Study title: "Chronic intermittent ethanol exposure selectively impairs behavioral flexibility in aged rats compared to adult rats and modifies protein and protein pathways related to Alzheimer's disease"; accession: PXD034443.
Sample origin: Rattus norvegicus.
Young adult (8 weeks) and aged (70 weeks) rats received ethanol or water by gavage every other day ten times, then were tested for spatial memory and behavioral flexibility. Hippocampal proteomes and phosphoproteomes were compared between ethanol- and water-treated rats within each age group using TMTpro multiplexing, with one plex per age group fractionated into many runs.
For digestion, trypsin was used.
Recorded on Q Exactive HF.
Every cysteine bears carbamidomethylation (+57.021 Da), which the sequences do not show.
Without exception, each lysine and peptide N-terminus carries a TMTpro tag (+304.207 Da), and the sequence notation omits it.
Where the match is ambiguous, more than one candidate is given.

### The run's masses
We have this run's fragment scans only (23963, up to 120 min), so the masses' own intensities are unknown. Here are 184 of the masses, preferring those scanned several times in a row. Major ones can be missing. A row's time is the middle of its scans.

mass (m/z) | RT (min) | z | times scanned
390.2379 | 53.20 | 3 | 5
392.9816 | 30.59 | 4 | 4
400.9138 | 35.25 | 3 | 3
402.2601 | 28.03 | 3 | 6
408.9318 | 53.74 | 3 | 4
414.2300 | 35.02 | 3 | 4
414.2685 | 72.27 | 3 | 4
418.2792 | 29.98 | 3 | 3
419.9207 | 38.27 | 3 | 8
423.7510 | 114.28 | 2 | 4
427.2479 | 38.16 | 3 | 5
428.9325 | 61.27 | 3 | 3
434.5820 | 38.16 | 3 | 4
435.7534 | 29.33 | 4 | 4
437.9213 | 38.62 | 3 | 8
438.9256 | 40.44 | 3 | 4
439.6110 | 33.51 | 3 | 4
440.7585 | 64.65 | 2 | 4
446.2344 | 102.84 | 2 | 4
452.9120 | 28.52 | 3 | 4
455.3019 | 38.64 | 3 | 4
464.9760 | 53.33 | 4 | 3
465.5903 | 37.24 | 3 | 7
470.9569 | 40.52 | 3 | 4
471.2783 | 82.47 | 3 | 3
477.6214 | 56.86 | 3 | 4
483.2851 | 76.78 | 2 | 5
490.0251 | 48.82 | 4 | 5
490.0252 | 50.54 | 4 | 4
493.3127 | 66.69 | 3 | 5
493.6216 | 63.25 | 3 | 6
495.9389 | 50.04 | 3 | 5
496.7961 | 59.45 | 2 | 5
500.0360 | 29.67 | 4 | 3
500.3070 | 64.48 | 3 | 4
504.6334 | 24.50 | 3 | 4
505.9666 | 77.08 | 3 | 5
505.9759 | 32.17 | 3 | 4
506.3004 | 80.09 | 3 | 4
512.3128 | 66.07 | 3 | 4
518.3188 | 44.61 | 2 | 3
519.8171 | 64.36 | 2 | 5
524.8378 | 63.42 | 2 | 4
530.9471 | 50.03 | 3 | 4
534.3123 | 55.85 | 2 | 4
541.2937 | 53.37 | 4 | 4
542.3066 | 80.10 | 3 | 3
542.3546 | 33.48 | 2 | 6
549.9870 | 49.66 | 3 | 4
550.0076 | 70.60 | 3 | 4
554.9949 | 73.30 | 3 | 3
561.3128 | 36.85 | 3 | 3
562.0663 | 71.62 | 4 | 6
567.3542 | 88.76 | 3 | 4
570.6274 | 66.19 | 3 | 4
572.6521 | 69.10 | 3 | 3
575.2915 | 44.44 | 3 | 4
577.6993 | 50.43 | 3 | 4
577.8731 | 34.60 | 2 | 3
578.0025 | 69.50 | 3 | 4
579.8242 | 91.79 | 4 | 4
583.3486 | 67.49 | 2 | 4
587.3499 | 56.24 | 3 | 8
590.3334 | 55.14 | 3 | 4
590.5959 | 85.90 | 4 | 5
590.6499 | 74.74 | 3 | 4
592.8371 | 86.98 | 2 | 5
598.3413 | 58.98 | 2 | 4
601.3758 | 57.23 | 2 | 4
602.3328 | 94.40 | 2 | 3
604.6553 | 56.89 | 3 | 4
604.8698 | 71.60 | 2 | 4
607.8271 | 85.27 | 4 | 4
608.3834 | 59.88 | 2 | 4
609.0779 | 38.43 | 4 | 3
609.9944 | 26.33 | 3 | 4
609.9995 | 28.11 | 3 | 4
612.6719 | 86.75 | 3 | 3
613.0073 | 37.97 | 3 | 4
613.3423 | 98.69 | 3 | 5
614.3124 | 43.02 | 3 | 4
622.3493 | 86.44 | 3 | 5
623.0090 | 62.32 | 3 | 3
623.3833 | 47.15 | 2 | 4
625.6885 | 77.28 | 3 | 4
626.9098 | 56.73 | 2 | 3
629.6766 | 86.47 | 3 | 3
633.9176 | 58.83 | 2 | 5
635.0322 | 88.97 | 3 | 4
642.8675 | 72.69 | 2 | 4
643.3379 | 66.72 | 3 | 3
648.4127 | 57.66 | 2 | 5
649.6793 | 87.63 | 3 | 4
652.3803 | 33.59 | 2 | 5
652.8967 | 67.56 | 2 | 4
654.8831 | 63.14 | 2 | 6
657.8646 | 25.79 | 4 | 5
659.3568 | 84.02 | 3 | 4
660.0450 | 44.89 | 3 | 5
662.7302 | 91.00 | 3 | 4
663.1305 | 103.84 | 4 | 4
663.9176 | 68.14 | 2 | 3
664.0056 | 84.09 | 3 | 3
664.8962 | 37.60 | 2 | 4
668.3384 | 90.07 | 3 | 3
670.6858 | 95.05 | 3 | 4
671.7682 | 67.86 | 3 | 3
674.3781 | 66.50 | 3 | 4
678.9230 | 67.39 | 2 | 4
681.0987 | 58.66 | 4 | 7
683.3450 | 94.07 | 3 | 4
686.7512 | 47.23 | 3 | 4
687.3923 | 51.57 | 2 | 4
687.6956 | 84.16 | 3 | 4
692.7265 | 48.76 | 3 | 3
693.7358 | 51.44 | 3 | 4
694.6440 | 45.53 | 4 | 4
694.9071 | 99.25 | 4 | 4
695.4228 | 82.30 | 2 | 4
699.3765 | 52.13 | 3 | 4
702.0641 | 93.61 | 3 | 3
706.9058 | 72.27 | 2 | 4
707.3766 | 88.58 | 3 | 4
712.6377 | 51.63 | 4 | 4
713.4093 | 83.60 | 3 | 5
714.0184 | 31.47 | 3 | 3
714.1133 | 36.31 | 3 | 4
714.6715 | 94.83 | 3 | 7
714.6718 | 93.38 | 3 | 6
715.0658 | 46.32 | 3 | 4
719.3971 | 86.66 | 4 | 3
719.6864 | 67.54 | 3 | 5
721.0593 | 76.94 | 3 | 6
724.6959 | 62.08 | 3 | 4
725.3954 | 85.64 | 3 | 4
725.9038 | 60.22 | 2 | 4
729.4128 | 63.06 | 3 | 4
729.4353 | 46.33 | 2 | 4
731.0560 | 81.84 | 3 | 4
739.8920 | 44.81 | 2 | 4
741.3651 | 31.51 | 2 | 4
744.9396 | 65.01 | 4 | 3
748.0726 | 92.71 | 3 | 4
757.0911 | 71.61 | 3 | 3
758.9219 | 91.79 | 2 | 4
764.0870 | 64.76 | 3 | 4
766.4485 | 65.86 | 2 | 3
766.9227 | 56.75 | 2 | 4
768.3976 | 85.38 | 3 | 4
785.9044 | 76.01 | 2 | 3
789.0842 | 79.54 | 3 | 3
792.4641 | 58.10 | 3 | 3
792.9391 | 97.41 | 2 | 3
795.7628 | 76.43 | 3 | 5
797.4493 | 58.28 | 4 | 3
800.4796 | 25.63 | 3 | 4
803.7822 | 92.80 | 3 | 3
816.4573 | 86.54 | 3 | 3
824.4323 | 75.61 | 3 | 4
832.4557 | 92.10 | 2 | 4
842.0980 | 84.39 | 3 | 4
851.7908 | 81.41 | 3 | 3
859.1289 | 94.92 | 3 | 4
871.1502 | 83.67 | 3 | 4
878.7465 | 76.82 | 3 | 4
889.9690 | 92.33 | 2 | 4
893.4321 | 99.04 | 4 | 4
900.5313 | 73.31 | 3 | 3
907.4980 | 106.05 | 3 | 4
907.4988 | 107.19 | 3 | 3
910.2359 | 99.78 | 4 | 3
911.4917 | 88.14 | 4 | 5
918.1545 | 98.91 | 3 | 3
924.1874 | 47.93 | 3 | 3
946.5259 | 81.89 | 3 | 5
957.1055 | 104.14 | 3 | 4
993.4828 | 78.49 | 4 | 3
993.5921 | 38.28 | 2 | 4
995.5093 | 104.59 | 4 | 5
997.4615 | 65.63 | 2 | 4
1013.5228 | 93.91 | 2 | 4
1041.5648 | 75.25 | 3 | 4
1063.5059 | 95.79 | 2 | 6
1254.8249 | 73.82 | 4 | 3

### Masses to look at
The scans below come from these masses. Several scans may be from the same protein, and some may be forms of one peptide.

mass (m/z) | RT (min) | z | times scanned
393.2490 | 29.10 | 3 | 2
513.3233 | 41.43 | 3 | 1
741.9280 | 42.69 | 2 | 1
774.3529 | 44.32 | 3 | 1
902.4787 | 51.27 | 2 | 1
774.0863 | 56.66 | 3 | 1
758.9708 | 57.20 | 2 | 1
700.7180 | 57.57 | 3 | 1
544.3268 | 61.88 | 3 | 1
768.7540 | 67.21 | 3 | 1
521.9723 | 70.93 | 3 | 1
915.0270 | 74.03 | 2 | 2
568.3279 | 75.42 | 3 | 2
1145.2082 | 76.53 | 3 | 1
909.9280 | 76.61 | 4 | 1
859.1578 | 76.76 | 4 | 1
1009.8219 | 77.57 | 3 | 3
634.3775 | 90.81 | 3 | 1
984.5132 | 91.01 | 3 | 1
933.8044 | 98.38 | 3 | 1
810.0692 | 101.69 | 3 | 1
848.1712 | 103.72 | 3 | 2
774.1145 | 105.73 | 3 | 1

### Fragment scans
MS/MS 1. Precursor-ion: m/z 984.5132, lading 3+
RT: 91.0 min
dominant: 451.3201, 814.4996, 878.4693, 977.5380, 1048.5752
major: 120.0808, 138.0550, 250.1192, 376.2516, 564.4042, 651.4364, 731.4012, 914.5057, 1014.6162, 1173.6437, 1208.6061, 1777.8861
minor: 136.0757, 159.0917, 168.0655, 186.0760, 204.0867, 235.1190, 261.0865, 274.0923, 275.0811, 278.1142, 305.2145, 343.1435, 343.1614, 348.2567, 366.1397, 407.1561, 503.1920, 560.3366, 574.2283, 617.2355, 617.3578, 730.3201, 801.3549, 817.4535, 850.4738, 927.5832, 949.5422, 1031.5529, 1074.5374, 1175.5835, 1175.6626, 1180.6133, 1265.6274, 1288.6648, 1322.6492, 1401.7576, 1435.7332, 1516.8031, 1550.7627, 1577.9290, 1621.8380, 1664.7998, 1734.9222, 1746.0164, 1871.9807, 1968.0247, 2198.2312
Fragment annotation:
120.08 → imm(F)
136.08 → imm(Y)
275.08 → CGG internal
305.21 → cleaved tag
343.16 → LDN internal
348.26 → a1
376.25 → b1
451.32 → y1
503.19 → DNIC internal
560.34 → b3
564.40 → y2
617.36 → b4
651.44 → y3
731.40 → b5
814.50 → y4
850.47 → a6
878.47 → b6
927.58 → y5
949.54 → a7
977.54 → b7
1014.62 → y6
1031.55 → b8-NH3
1048.58 → b8
1180.61 → a9
1208.61 → b9
1265.63 → b10
1322.65 → b11
1435.73 → b12
1516.80 → y10
1550.76 → b13
1664.80 → b14
1777.89 → b15
Best match: APSGNFVACGGLDNICSIYSLK 0.99
Source protein: Guanine nucleotide-binding protein G(I)/G(S)/G(T) subunit beta-2 (Gnb2, P54313)

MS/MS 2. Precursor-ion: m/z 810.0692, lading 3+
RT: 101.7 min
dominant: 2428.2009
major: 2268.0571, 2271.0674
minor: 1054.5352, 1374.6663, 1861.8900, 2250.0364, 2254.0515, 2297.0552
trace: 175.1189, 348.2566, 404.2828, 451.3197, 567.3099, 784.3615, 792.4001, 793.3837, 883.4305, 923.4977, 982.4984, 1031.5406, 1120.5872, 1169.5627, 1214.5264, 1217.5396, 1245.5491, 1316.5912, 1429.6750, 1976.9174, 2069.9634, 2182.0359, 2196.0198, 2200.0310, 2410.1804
Fragment annotation:
175.12 → y1
567.31 → b2
784.36 → b4
792.40 → y8-H2O
793.38 → y8-NH3
883.43 → b5
923.50 → y9
982.50 → b6
1054.54 → y10
1245.55 → y12-NH3
1316.59 → y13-NH3
1374.67 → b10
1429.68 → y14-NH3
1861.89 → y18
1976.92 → y19
2069.96 → b17
2428.20 → p
Best match: FDCGVVIAADMLGSYGSLAR with a sodium ion in place of a proton (+21.982 Da) (unlocalised) 0.40
Source protein: Proteasome subunit beta type-4 (Psmb4, P34067), if the peptide is right

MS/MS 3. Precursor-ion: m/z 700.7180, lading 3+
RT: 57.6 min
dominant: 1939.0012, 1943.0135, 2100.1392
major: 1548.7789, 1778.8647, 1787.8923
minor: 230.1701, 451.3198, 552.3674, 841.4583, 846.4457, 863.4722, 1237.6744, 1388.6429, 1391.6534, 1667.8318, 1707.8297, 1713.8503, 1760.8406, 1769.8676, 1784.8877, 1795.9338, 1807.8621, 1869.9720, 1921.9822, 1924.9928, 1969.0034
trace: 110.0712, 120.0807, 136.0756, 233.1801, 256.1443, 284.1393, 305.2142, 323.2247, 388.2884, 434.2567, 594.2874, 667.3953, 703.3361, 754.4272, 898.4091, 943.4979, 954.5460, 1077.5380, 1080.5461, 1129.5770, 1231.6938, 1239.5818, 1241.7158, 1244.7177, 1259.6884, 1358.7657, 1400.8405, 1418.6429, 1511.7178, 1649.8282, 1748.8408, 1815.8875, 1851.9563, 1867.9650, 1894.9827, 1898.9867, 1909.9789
Fragment annotation:
305.21 → cleaved tag
434.26 → b1
451.32 → y1
552.37 → y2
594.29 → b2
667.40 → y3
754.43 → y4
841.46 → y5
846.45 → b4-NH3
863.47 → b4
943.50 → b5-NH3
954.55 → y6
1129.58 → b6-NH3
1231.69 → a7
1237.67 → y8
1259.69 → b7
1548.78 → b10
1649.83 → b11
2100.14 → p
Best match: ECLRPWLSSDTK 0.99
Source protein: Type II inositol 1,4,5-trisphosphate 5-phosphatase (Inpp5b, D4A2N2)

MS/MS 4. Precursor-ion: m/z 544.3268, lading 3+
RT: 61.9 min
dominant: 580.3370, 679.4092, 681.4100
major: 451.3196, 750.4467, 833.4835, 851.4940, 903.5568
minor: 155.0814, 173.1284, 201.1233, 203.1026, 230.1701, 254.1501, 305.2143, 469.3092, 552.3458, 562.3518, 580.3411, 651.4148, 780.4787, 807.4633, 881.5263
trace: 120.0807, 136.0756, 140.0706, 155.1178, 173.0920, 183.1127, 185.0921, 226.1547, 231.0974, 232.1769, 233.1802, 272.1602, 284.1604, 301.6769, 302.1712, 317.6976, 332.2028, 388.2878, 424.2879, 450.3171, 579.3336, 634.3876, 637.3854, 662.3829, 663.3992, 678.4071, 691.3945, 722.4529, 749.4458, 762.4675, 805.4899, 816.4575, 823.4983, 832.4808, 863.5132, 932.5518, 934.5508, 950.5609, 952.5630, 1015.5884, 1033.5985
Fragment annotation:
120.08 → imm(F)
155.08 → AT-H2O internal
173.09 → AT internal
173.13 → TV-CO internal
183.11 → TV-H2O internal
201.12 → TV internal
203.10 → TE-CO internal
231.10 → TE internal
254.15 → VAT-H2O internal
272.16 → VAT internal
284.16 → TVT-H2O internal
302.17 → TVT internal
305.21 → cleaved tag
332.20 → y3-H2O++
424.29 → a1
451.32 → y1
552.35 → a2
562.35 → y2-H2O
580.34 → b2
651.41 → a3
662.38 → b3-NH3
663.40 → y3-H2O
679.41 → b3
681.41 → y3
722.45 → a4
750.45 → b4
762.47 → y4-H2O
780.48 → y4
823.50 → a5
833.48 → b5-H2O
851.49 → b5
863.51 → y5-H2O
881.53 → y5
932.55 → b6-H2O
934.55 → y6-H2O
950.56 → b6
952.56 → y6
1033.60 → b7-H2O
Best match: FQVATVTEK 0.99
Source protein: Proteasome subunit beta type-4 (Psmb4, P34067)

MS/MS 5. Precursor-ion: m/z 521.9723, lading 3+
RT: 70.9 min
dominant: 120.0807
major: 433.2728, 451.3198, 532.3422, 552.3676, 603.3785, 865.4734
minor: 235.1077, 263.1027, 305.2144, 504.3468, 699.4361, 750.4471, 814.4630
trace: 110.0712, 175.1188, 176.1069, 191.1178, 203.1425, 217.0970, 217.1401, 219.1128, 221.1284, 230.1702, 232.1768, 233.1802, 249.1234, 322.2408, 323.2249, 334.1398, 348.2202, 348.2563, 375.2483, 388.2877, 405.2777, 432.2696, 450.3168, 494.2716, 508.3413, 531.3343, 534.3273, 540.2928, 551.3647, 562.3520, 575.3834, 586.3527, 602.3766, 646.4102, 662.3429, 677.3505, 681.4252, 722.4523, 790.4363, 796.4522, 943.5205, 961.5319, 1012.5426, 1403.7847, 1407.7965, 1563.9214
Fragment annotation:
120.08 → imm(F)
191.12 → AF-CO internal
219.11 → AF internal
221.13 → FT-CO internal
235.11 → FD-CO internal
249.12 → FT internal
263.10 → FD internal
305.21 → cleaved tag
334.14 → AFD internal
405.28 → a1
433.27 → b1
451.32 → y1
504.35 → a2
532.34 → b2
552.37 → y2
575.38 → a3
586.35 → b3-NH3
603.38 → b3
681.43 → y3-H2O
699.44 → y3
722.45 → a4
750.45 → b4
796.45 → y4-H2O
814.46 → y4
865.47 → b5
943.52 → y5-H2O
961.53 → y5
1012.54 → b6
Best match: QVAFDFTK 0.99
Source protein: Phosphatidylinositol-binding clathrin assembly protein (Picalm, O55012)

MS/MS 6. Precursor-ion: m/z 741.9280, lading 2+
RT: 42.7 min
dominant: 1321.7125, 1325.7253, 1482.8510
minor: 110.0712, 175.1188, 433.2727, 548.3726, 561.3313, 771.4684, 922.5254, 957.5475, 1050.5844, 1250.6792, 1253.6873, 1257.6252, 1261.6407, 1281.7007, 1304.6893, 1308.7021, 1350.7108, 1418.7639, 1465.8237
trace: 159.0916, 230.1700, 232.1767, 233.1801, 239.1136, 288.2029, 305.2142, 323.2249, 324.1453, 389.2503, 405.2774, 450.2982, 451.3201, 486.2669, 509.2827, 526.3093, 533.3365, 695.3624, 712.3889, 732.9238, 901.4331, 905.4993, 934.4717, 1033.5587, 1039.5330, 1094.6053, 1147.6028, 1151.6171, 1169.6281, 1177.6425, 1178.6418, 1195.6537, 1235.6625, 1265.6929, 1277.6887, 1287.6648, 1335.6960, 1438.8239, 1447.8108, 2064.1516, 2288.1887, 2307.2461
Fragment annotation:
110.07 → imm(H)
159.09 → imm(W)
175.12 → y1
288.20 → y2
305.21 → cleaved tag
389.25 → y3
405.28 → a1
433.27 → b1
509.28 → y4-NH3
526.31 → y4
533.34 → a2
561.33 → b2
695.36 → y5-NH3
712.39 → y5
732.92 → p-H2O++
771.47 → b4
905.50 → y7-NH3
922.53 → y7
957.55 → b5
1033.56 → y8-NH3
1050.58 → y8
1094.61 → b6
1177.64 → b7-H2O
1178.64 → b7-H2O 13C
1195.65 → b7
1482.85 → p
Best match: QQPIWHTLR 0.99
Source protein: SBF1/SBF2 domain-containing protein (6430548M08Rikl, A6IZL7)

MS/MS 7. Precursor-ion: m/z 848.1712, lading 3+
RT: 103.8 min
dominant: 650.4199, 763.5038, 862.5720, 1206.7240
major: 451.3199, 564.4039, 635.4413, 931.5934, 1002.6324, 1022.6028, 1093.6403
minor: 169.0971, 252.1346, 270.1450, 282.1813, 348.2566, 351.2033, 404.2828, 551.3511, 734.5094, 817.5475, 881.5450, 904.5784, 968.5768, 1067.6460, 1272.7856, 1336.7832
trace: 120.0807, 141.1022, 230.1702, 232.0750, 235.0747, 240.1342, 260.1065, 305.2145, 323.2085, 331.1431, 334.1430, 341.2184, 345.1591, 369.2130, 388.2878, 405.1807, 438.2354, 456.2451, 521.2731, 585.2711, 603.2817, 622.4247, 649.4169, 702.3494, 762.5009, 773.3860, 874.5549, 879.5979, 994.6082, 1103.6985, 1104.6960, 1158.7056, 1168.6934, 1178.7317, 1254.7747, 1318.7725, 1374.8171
Fragment annotation:
120.08 → imm(F)
141.10 → PA-CO internal
169.10 → PA internal
232.08 → CA internal
235.07 → SM[+15.9949] internal
252.13 → PAT-H2O internal
260.11 → VC internal
270.15 → PAT internal
282.18 → ALP internal
305.21 → cleaved tag
331.14 → VCA internal
334.14 → VSM[+15.9949] internal
345.16 → CAL internal
369.21 → PATV internal
404.28 → b1
405.18 → SM[+15.9949]VA internal
451.32 → y1
456.25 → PATVS internal
551.35 → b2
564.40 → y2
603.28 → PATVSM[+15.9949] internal
622.42 → a3
635.44 → y3
650.42 → b3
734.51 → y4
763.50 → b4
817.55 → y5-CH4SO
862.57 → b5
881.55 → y5
904.58 → y6-CH4SO
968.58 → y6
994.61 → a6
1022.60 → b6
1067.65 → y7
1093.64 → b7
1104.70 → y8-CH4SO
1168.69 → y8
1178.73 → a8
1206.72 → b8
1272.79 → y10-CH4SO
1318.77 → y10-H2O
1336.78 → y10
1374.82 → b10
Best match: VFVIVCALPATVSM[+15.9949]VALK 0.99
Source protein: Synaptic vesicle glycoprotein 2B (Sv2b, Q63564)

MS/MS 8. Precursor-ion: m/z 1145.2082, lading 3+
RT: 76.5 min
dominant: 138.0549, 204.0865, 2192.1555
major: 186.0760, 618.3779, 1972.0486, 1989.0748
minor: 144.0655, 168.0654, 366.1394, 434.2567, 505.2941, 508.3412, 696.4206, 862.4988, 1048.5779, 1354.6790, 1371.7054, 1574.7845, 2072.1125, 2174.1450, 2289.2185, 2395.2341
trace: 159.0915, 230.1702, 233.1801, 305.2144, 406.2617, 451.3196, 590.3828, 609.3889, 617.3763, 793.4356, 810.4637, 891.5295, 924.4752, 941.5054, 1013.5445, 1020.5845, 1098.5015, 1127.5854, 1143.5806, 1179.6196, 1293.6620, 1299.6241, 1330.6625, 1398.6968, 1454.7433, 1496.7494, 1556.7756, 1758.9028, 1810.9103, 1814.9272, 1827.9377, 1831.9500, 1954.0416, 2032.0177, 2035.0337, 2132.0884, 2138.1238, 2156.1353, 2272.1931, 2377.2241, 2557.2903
Fragment annotation:
138.05 → HexNAc fragment
144.07 → HexNAc fragment
159.09 → imm(W)
168.07 → HexNAc-2H2O
186.08 → HexNAc-H2O
204.09 → HexNAc
305.21 → cleaved tag
366.14 → HexHexNAc
406.26 → a1
434.26 → b1
451.32 → y1
505.29 → b2
508.34 → y2
590.38 → a3
609.39 → y3
618.38 → b3
696.42 → y4
793.44 → y5-NH3
810.46 → y5
862.50 → b5
924.48 → y6-NH3
941.51 → y6
1020.58 → a6
1048.58 → b6
1127.59 → y7
1179.62 → b7
1293.66 → b8
1354.68 → y9-NH3
1371.71 → y9
1989.07 → Y0
2192.16 → Y1
2395.23 → Y2
2557.29 → Y3
Best match: EALPFWMNSTGK, glycosylated (about 1445 Da of glycan, composition uncertain) 0.90
Source protein: Glycerophosphocholine cholinephosphodiesterase ENPP6 (Enpp6, B0BND0)

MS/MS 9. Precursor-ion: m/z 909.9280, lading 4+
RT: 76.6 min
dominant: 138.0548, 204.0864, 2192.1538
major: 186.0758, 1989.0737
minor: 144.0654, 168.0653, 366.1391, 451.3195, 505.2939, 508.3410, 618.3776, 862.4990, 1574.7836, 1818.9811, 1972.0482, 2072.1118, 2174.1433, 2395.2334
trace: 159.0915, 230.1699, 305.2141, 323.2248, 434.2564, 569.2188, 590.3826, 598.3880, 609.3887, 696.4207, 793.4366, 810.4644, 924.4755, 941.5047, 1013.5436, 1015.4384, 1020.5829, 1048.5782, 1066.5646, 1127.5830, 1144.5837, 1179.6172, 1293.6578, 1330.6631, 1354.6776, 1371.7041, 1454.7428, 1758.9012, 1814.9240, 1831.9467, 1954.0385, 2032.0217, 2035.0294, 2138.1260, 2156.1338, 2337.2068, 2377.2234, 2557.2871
Fragment annotation:
138.05 → HexNAc fragment
144.07 → HexNAc fragment
159.09 → imm(W)
168.07 → HexNAc-2H2O
186.08 → HexNAc-H2O
204.09 → HexNAc
305.21 → cleaved tag
366.14 → HexHexNAc
434.26 → b1
451.32 → y1
505.29 → b2
508.34 → y2
590.38 → a3
609.39 → y3
618.38 → b3
696.42 → y4
793.44 → y5-NH3
810.46 → y5
862.50 → b5
924.48 → y6-NH3
941.50 → y6
1020.58 → a6
1048.58 → b6
1127.58 → y7
1179.62 → b7
1293.66 → b8
1354.68 → y9-NH3
1371.70 → y9
1989.07 → Y0
2192.15 → Y1
2395.23 → Y2
2557.29 → Y3
Best match: EALPFWMNSTGK plus an N-glycan near 1648 Da; its composition is open 0.90
Source protein: Glycerophosphocholine cholinephosphodiesterase ENPP6 (Enpp6, B0BND0)

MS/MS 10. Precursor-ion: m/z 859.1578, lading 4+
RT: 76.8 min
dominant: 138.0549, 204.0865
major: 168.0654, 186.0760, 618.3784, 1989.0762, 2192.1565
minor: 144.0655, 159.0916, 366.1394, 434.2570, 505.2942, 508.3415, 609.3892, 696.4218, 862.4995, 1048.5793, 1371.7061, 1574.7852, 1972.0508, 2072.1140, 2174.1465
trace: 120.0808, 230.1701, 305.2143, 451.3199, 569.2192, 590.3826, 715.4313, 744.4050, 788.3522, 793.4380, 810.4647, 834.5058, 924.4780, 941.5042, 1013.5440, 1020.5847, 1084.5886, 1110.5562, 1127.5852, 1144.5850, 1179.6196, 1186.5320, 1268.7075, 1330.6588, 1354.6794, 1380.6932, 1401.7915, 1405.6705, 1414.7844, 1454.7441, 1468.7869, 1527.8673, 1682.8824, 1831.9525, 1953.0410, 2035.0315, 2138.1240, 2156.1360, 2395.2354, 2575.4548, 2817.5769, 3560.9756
Fragment annotation:
120.08 → imm(F)
138.05 → HexNAc fragment
144.07 → HexNAc fragment
159.09 → imm(W)
168.07 → HexNAc-2H2O
186.08 → HexNAc-H2O
204.09 → HexNAc
305.21 → cleaved tag
366.14 → HexHexNAc
434.26 → b1
451.32 → y1
505.29 → b2
508.34 → y2
590.38 → a3
609.39 → y3
618.38 → b3
696.42 → y4
715.43 → b4
793.44 → y5-NH3
810.46 → y5
834.51 → a5
862.50 → b5
924.48 → y6-NH3
941.50 → y6
1020.58 → a6
1048.58 → b6
1110.56 → y7-NH3
1127.59 → y7
1179.62 → b7
1354.68 → y9-NH3
1371.71 → y9
1380.69 → b9
1989.08 → Y0
2192.16 → Y1
2395.24 → Y2
Best match: EALPFWMNSTGK with an N-glycan of about 1445 Da, composition not settled 0.90
Source protein: Glycerophosphocholine cholinephosphodiesterase ENPP6 (Enpp6, B0BND0)

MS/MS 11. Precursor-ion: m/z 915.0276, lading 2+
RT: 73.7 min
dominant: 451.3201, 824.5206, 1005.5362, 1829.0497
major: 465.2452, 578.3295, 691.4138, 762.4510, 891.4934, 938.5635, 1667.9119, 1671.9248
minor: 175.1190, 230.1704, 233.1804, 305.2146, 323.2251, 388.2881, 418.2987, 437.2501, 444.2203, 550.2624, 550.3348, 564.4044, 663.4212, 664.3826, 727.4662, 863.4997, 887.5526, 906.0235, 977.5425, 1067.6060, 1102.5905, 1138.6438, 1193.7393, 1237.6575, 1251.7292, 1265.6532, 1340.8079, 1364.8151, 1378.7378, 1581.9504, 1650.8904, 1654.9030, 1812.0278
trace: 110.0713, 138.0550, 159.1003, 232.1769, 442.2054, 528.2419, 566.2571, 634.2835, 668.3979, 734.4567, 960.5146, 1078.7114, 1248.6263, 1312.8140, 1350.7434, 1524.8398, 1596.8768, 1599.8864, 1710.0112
Fragment annotation:
305.21 → cleaved tag
437.25 → a1
451.32 → y1
465.25 → b1
550.33 → a2
564.40 → y2
578.33 → b2
663.42 → a3
691.41 → b3
727.47 → y3
734.46 → a4
762.45 → b4
824.52 → y4
863.50 → a5
891.49 → b5
906.02 → p-H2O++
938.56 → y5
977.54 → a6
1005.54 → b6
1067.61 → y6
1102.59 → b7
1138.64 → y7
1237.66 → a8
1248.63 → b8-NH3
1251.73 → y8
1265.65 → b8
1350.74 → a9
1364.82 → y9
1378.74 → b9
1829.05 → p
Best match: CLLAENPYIK 0.99
Source protein: AP-3 complex subunit delta-1 (Ap3d1, F7F0K5)

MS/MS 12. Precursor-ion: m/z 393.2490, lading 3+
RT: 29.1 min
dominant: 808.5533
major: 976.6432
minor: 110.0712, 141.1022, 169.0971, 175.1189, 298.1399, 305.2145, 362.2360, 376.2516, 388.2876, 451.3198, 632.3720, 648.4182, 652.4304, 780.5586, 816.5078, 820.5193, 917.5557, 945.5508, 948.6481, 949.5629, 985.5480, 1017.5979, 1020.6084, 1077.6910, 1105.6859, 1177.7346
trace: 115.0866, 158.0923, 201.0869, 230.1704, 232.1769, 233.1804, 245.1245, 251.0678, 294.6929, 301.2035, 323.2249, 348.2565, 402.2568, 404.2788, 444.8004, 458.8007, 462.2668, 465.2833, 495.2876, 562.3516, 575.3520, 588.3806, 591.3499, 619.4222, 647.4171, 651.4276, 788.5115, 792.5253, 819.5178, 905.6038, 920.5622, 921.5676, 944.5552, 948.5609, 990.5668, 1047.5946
Fragment annotation:
158.09 → y1-NH3
175.12 → y1
245.12 → y2-NH3
305.21 → cleaved tag
362.24 → b1
402.26 → b5++
458.80 → b6++
632.37 → y5
647.42 → b4
816.51 → y7
1177.73 → p
Best match: GIATRLSR 0.85; or GLTALRSR 0.05
Source protein: Connector enhancer of kinase suppressor of Ras 1 (Cnksr1, A0A8I6AN25)

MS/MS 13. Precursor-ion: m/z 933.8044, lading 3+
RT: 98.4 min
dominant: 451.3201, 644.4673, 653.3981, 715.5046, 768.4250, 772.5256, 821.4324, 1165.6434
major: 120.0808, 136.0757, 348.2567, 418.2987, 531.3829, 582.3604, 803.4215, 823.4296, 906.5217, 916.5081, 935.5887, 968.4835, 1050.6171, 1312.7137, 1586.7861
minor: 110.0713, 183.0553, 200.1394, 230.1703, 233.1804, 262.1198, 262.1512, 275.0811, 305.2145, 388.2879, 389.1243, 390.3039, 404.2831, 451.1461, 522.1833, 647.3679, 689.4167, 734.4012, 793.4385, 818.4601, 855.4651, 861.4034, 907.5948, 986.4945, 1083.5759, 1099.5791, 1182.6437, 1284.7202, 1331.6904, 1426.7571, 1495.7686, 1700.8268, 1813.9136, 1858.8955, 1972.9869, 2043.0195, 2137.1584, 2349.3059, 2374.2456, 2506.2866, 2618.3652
Fragment annotation:
120.08 → imm(F)
136.08 → imm(Y)
262.12 → FN internal
275.08 → NC internal
305.21 → cleaved tag
389.12 → NCN internal
390.30 → a1
418.30 → b1
451.15 → GYDD internal
451.32 → y1
531.38 → b2
582.36 → y2
644.47 → b3
653.40 → y3
715.50 → b4
768.43 → y4
772.53 → b5
907.59 → a6
935.59 → b6
968.48 → y5-H2O
986.49 → y5
1050.62 → b7
1099.58 → y6
1165.64 → b8
1284.72 → a9
1312.71 → b9
1426.76 → b10
1586.79 → b11
1700.83 → b12
1813.91 → b13
Best match: LLLAGYDDFNCNIW[+31.9898]DAMK 0.90
Source protein: Guanine nucleotide-binding protein G(I)/G(S)/G(T) subunit beta-2 (Gnb2, P54313)

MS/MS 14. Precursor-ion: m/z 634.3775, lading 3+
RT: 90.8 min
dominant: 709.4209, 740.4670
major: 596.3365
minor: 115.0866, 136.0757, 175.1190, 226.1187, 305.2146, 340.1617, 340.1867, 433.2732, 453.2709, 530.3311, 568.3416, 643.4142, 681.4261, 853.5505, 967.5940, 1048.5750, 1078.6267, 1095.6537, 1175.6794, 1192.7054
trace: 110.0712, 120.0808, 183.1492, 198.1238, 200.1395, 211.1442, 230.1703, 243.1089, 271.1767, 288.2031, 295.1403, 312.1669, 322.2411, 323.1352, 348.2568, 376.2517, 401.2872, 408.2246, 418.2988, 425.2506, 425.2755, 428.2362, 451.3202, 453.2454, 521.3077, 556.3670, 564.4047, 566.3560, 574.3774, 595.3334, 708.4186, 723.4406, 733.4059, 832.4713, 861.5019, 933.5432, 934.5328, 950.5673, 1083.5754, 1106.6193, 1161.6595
Fragment annotation:
136.08 → imm(Y)
175.12 → y1
183.15 → LP-CO internal
198.12 → PQ-CO internal
211.14 → LP internal
226.12 → PQ internal
243.11 → QN internal
271.18 → y2-NH3
288.20 → y2
305.21 → cleaved tag
340.16 → PQN internal
340.19 → PLE internal
348.26 → a1
376.25 → b1
401.29 → y3
433.27 → b2
453.25 → LPQN internal
453.27 → IPLE internal
530.33 → y4
566.36 → PLEII internal
568.34 → a3
596.34 → b3
643.41 → y5
681.43 → a4
709.42 → b4
723.44 → y6-NH3
740.47 → y6
853.55 → y7
934.53 → b6
950.57 → y8-NH3
967.59 → y8
1048.58 → b7
1078.63 → y9-NH3
1095.65 → y9
1161.66 → b8
1175.68 → y10-NH3
1192.71 → y10
Best match: AGYLPQNIPLEIIR 0.99
Source protein: Thyrotropin-releasing hormone-degrading ectoenzyme (Trhde, Q10836)

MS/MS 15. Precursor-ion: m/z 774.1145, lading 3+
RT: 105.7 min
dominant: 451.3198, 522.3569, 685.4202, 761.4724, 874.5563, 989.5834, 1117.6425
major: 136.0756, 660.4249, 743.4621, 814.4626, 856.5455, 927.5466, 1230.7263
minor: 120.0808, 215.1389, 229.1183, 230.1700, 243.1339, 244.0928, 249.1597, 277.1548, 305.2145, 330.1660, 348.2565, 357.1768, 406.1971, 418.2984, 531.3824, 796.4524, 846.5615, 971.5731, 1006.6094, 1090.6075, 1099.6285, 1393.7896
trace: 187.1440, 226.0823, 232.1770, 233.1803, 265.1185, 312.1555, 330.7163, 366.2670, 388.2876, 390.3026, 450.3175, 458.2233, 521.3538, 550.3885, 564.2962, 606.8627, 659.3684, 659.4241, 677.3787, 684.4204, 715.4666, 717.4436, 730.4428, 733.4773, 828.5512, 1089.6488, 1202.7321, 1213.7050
Fragment annotation:
136.08 → imm(Y)
187.14 → TI-CO internal
215.14 → TI internal
229.12 → ID internal
243.13 → LE internal
244.09 → DQ internal
249.16 → LY-CO internal
277.15 → LY internal
305.21 → cleaved tag
312.16 → TID-H2O internal
330.17 → TID internal
357.18 → IDQ internal
390.30 → a1
406.20 → YLE internal
418.30 → b1
451.32 → y1
458.22 → TIDQ internal
522.36 → y2
531.38 → b2
660.42 → b3
685.42 → y3
733.48 → a4
743.46 → b4-H2O
761.47 → b4
796.45 → y4-H2O
814.46 → y4
846.56 → a5
856.55 → b5-H2O
874.56 → b5
927.55 → y5
971.57 → b6-H2O
989.58 → b6
1089.65 → a7
1090.61 → y6
1099.63 → b7-H2O
1117.64 → b7
1202.73 → a8
1213.71 → b8-NH3
1230.73 → b8
1393.79 → b9
Best match: LLETIDQLYLEYAK 0.99
Source protein: Alpha-actinin-1 (Actn1, Q9Z1P2)

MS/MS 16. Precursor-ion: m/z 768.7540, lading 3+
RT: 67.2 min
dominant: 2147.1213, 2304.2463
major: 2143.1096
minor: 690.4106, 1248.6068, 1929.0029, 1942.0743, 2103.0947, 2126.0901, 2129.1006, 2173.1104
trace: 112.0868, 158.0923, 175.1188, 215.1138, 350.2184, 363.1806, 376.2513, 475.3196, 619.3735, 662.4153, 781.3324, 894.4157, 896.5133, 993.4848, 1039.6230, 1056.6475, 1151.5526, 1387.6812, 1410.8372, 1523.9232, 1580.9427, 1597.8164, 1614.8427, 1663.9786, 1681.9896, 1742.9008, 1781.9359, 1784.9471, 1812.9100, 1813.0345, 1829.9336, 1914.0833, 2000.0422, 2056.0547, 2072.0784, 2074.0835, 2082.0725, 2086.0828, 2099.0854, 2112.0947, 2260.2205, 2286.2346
Fragment annotation:
112.09 → imm(R-NH3)
158.09 → y1-NH3
175.12 → y1
215.11 → y2-NH3
363.18 → y3
376.25 → b1
475.32 → b2
619.37 → b4
662.42 → a5
690.41 → b5
781.33 → y7
894.42 → y8
993.48 → y9
1039.62 → b8-NH3
1056.65 → b8
1151.55 → y11
1248.61 → y12
1387.68 → y13-NH3
1410.84 → b12
1523.92 → b13
1580.94 → b14
1597.82 → y15-NH3
1614.84 → y15
1663.98 → b15-H2O
1681.99 → b15
1742.90 → y17
1812.91 → y18-NH3
1813.03 → b16
1829.93 → y18
1914.08 → a17
1929.00 → y19
1942.07 → b17
2304.25 → p
Best match: AVSGAPLRPGTVLGTMEMGR 0.99
Source protein: Aflatoxin B1 aldehyde reductase member 2 (Akr7a2, Q8CG45)

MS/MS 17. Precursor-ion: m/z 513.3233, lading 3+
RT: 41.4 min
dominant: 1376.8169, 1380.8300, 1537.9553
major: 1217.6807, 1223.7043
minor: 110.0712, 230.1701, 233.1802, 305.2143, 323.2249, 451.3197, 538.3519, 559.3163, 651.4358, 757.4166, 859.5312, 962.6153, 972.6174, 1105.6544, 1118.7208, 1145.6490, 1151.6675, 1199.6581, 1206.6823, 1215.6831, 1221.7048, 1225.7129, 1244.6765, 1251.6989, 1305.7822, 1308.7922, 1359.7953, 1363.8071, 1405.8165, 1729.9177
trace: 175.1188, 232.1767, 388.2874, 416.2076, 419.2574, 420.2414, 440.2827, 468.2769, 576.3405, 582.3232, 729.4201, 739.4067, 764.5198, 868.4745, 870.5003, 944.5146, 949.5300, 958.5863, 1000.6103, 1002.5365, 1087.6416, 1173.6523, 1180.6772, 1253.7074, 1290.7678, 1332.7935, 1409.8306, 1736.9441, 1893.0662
Fragment annotation:
305.21 → cleaved tag
420.24 → b1
451.32 → y1
538.35 → y2
559.32 → b2-NH3
576.34 → b2
651.44 → y3
757.42 → b4-NH3
764.52 → y4
870.50 → b5-NH3
962.62 → y6
972.62 → a6
1000.61 → b6
1087.64 → b7
1118.72 → y7
1537.96 → p
Best match: DRPTILSK 0.90
Source protein: Unc-79 homolog, NALCN channel complex subunit (Unc79, A0A8I5ZNV0)

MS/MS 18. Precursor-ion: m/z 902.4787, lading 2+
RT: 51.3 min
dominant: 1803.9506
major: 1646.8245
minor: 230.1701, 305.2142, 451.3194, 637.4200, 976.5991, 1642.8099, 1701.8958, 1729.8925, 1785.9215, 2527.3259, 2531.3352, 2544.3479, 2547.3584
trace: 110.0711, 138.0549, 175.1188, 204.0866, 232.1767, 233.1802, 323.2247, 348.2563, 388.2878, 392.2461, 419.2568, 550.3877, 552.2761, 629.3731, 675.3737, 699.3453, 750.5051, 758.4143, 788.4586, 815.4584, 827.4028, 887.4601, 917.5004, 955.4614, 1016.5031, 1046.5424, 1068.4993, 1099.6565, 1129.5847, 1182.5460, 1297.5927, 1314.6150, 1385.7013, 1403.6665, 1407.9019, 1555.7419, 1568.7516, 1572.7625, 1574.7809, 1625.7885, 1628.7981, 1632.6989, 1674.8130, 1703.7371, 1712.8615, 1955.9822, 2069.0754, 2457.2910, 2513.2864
Fragment annotation:
175.12 → y1
305.21 → cleaved tag
419.26 → b1
629.37 → y5
675.37 → b3
758.41 → y6
788.46 → b4
887.46 → y7
917.50 → b5
1016.50 → y8
1046.54 → b6
1129.58 → y9
1385.70 → y11
1403.67 → b9
1803.95 → p
Best match: NQQLEEENNLLR 0.90
Source protein: Protein chibby homolog 1 (Cby1, Q8K4I6)

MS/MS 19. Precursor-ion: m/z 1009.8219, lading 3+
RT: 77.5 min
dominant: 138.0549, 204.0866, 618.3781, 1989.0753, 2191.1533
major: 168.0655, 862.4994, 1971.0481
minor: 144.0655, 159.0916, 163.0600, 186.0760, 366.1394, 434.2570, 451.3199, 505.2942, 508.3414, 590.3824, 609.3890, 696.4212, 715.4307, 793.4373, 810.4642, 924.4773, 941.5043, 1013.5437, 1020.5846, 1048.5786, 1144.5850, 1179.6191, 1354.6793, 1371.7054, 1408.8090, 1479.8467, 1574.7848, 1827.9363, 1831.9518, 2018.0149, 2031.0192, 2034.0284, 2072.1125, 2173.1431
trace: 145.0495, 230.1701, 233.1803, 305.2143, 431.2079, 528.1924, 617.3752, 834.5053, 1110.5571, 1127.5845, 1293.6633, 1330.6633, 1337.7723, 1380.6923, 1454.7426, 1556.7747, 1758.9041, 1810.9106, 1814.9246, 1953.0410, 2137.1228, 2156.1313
Fragment annotation: none
Best match: no reliable match

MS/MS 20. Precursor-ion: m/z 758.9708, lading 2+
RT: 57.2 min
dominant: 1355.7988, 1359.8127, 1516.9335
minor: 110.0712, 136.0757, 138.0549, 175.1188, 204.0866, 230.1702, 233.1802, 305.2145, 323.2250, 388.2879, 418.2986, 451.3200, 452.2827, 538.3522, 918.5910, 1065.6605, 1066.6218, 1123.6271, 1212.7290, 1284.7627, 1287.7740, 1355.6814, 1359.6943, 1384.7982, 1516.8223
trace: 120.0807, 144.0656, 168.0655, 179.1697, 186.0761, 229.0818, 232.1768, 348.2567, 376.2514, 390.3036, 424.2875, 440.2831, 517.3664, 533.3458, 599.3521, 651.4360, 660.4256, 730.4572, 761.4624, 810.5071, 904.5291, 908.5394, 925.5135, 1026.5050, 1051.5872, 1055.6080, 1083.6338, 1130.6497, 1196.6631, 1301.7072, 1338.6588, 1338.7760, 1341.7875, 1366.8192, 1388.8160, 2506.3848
Fragment annotation: none
Best match: unknown

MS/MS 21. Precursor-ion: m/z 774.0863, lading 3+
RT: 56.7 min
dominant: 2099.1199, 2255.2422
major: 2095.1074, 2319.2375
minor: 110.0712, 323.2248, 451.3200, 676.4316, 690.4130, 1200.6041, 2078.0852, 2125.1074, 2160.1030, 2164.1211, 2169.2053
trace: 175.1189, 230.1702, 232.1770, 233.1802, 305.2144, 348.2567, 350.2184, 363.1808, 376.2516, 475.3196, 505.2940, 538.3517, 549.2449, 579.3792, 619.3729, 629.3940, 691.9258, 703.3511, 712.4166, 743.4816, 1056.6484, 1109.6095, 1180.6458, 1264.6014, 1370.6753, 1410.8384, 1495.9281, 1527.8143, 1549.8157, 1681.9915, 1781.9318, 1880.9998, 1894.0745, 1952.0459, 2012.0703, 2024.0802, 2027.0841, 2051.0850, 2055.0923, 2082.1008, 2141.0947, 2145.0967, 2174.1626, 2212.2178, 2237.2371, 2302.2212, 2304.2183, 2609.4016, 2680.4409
Against scan 16, the neutral mass is about 16.00 Da heavier. Recurring here: that scan's b2, b4, b5, b8, b12, b15, y1 and y3. Moved by the same mass: that scan's y12 to 1264.60.
Fragment annotation:
175.12 → y1
305.21 → cleaved tag
348.26 → a1
363.18 → y3
376.25 → b1
475.32 → b2
619.37 → b4
690.41 → b5
1056.65 → b8
1200.60 → y12-CH4SO
1264.60 → y12
1410.84 → b12
1681.99 → b15
1781.93 → y18-CH4SO
1881.00 → y19-CH4SO
1894.07 → b17-CH4SO
Best match: AVSGAPLRPGTVLGTM[+15.9949]EMGR 0.85
Source protein: Aflatoxin B1 aldehyde reductase member 2 (Akr7a2, Q8CG45)

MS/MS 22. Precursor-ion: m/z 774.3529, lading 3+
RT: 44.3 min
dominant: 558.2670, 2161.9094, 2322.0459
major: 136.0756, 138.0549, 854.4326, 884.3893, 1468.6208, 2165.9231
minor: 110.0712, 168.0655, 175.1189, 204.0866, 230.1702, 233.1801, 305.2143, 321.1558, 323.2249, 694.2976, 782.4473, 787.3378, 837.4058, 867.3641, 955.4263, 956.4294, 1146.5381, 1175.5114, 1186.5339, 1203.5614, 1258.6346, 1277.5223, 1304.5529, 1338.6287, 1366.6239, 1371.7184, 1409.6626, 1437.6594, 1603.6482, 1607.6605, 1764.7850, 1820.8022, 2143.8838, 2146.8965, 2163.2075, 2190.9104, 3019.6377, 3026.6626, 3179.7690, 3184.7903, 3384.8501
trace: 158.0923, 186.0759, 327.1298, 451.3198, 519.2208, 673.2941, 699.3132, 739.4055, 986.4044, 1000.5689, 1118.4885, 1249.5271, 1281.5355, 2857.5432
Fragment annotation:
136.08 → imm(Y)
158.09 → y1-NH3
175.12 → y1
305.21 → cleaved tag
321.16 → y2-NH3
327.13 → PND internal
558.27 → y4
673.29 → y5
739.41 → b3
787.34 → y6
837.41 → b4-NH3
854.43 → b4
867.36 → y7-NH3
884.39 → y7
955.43 → y8
1118.49 → y9
1146.54 → b6
1175.51 → y10
1186.53 → b7-NH3
1203.56 → b7
1304.55 → y11
1338.63 → a8
1366.62 → b8
1409.66 → a9
1437.66 → b9
1820.80 → b13
Best match: YRDN[+0.9840]YEGYAPNDGYYR 0.99
Source protein: Synaptic vesicle glycoprotein 2B (Sv2b, Q63564)

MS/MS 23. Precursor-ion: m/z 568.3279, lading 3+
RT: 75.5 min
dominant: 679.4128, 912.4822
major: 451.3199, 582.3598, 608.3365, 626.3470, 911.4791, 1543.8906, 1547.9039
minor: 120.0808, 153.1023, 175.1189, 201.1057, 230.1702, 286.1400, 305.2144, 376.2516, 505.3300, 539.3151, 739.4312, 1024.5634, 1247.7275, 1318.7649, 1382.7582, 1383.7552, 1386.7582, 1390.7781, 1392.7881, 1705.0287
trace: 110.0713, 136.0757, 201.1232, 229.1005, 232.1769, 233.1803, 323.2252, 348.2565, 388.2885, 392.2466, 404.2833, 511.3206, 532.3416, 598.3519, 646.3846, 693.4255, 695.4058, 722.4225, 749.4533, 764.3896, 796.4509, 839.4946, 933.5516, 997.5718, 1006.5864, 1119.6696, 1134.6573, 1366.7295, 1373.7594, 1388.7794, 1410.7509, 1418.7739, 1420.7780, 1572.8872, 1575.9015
Fragment annotation:
136.08 → imm(Y)
201.11 → PM-CO internal
201.12 → SL internal
229.10 → PM internal
286.14 → LGD internal
305.21 → cleaved tag
348.26 → a1
376.25 → b1
451.32 → y1
511.32 → a2
539.32 → b2
582.36 → y2
598.35 → a3
608.34 → b3-H2O
626.35 → b3
679.41 → y3
739.43 → b4
796.45 → b5
911.48 → b6
1024.56 → b7
Best match: AYSLGDLPMK 0.99
Source protein: G protein-activated inward rectifier potassium channel 1 (Kcnj3, P63251)

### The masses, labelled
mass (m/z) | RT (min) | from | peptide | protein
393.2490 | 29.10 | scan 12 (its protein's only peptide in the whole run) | GIATRLSR | Cnksr1 (rests on one peptide)
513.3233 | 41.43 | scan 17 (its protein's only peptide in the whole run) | DRPTILSK | Unc79 (rests on one peptide)
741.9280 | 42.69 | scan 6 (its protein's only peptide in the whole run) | QQPIWHTLR | SBF1/SBF2 domain-containing protein (A6IZL7) (rests on one peptide)
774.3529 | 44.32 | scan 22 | YRDN[+0.9840]YEGYAPNDGYYR | Sv2b
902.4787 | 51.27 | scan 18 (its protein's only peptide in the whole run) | NQQLEEENNLLR | Cby1 (rests on one peptide)
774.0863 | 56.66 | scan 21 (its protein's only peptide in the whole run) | AVSGAPLRPGTVLGTM[+15.9949]EMGR | Akr7a2 (rests on one peptide)
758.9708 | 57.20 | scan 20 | unassigned | -
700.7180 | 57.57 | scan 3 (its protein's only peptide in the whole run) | ECLRPWLSSDTK | Inpp5b (rests on one peptide)
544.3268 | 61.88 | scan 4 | FQVATVTEK | Psmb4
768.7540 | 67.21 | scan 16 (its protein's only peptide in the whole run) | AVSGAPLRPGTVLGTMEMGR | Akr7a2 (rests on one peptide)
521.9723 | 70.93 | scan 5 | QVAFDFTK | Picalm
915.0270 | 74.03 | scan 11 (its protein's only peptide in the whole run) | CLLAENPYIK | Ap3d1 (rests on one peptide)
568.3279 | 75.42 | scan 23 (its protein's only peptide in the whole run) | AYSLGDLPMK | Kcnj3 (rests on one peptide)
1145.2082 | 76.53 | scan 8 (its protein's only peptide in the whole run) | EALPFWMNSTGK carrying about 1445 Da of N-glycan of unsettled composition | Enpp6 (rests on one peptide)
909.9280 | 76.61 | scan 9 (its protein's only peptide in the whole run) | EALPFWMNSTGK, glycosylated (about 1648 Da of glycan, composition uncertain) | Enpp6 (rests on one peptide)
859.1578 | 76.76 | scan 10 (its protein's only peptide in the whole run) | EALPFWMNSTGK, glycosylated (about 1445 Da of glycan, composition uncertain) | Enpp6 (rests on one peptide)
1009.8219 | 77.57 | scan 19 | unassigned | -
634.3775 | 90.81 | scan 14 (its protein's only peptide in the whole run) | AGYLPQNIPLEIIR | Trhde (rests on one peptide)
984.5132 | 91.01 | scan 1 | APSGNFVACGGLDNICSIYSLK | Gnb2
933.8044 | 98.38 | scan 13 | LLLAGYDDFNCNIW[+31.9898]DAMK | Gnb2
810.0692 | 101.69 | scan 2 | FDCGVVIAADMLGSYGSLAR with a sodium ion in place of a proton (+21.982 Da); the site is not settled (only a guess) | Psmb4, if the peptide is right
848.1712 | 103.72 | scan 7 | VFVIVCALPATVSM[+15.9949]VALK | Sv2b
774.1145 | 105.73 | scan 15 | LLETIDQLYLEYAK | Actn1

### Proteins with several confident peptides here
- Scans 1 and 13: 2 peptides of Guanine nucleotide-binding protein G(I)/G(S)/G(T) subunit beta-2 (Gnb2, P54313). These scans cover residues 106-127 and 284-301 of its 340 residues.
- Scans 7 and 22: 2 peptides of Synaptic vesicle glycoprotein 2B (Sv2b, Q63564). These scans cover residues 6-21 and 278-295 of its 683 residues.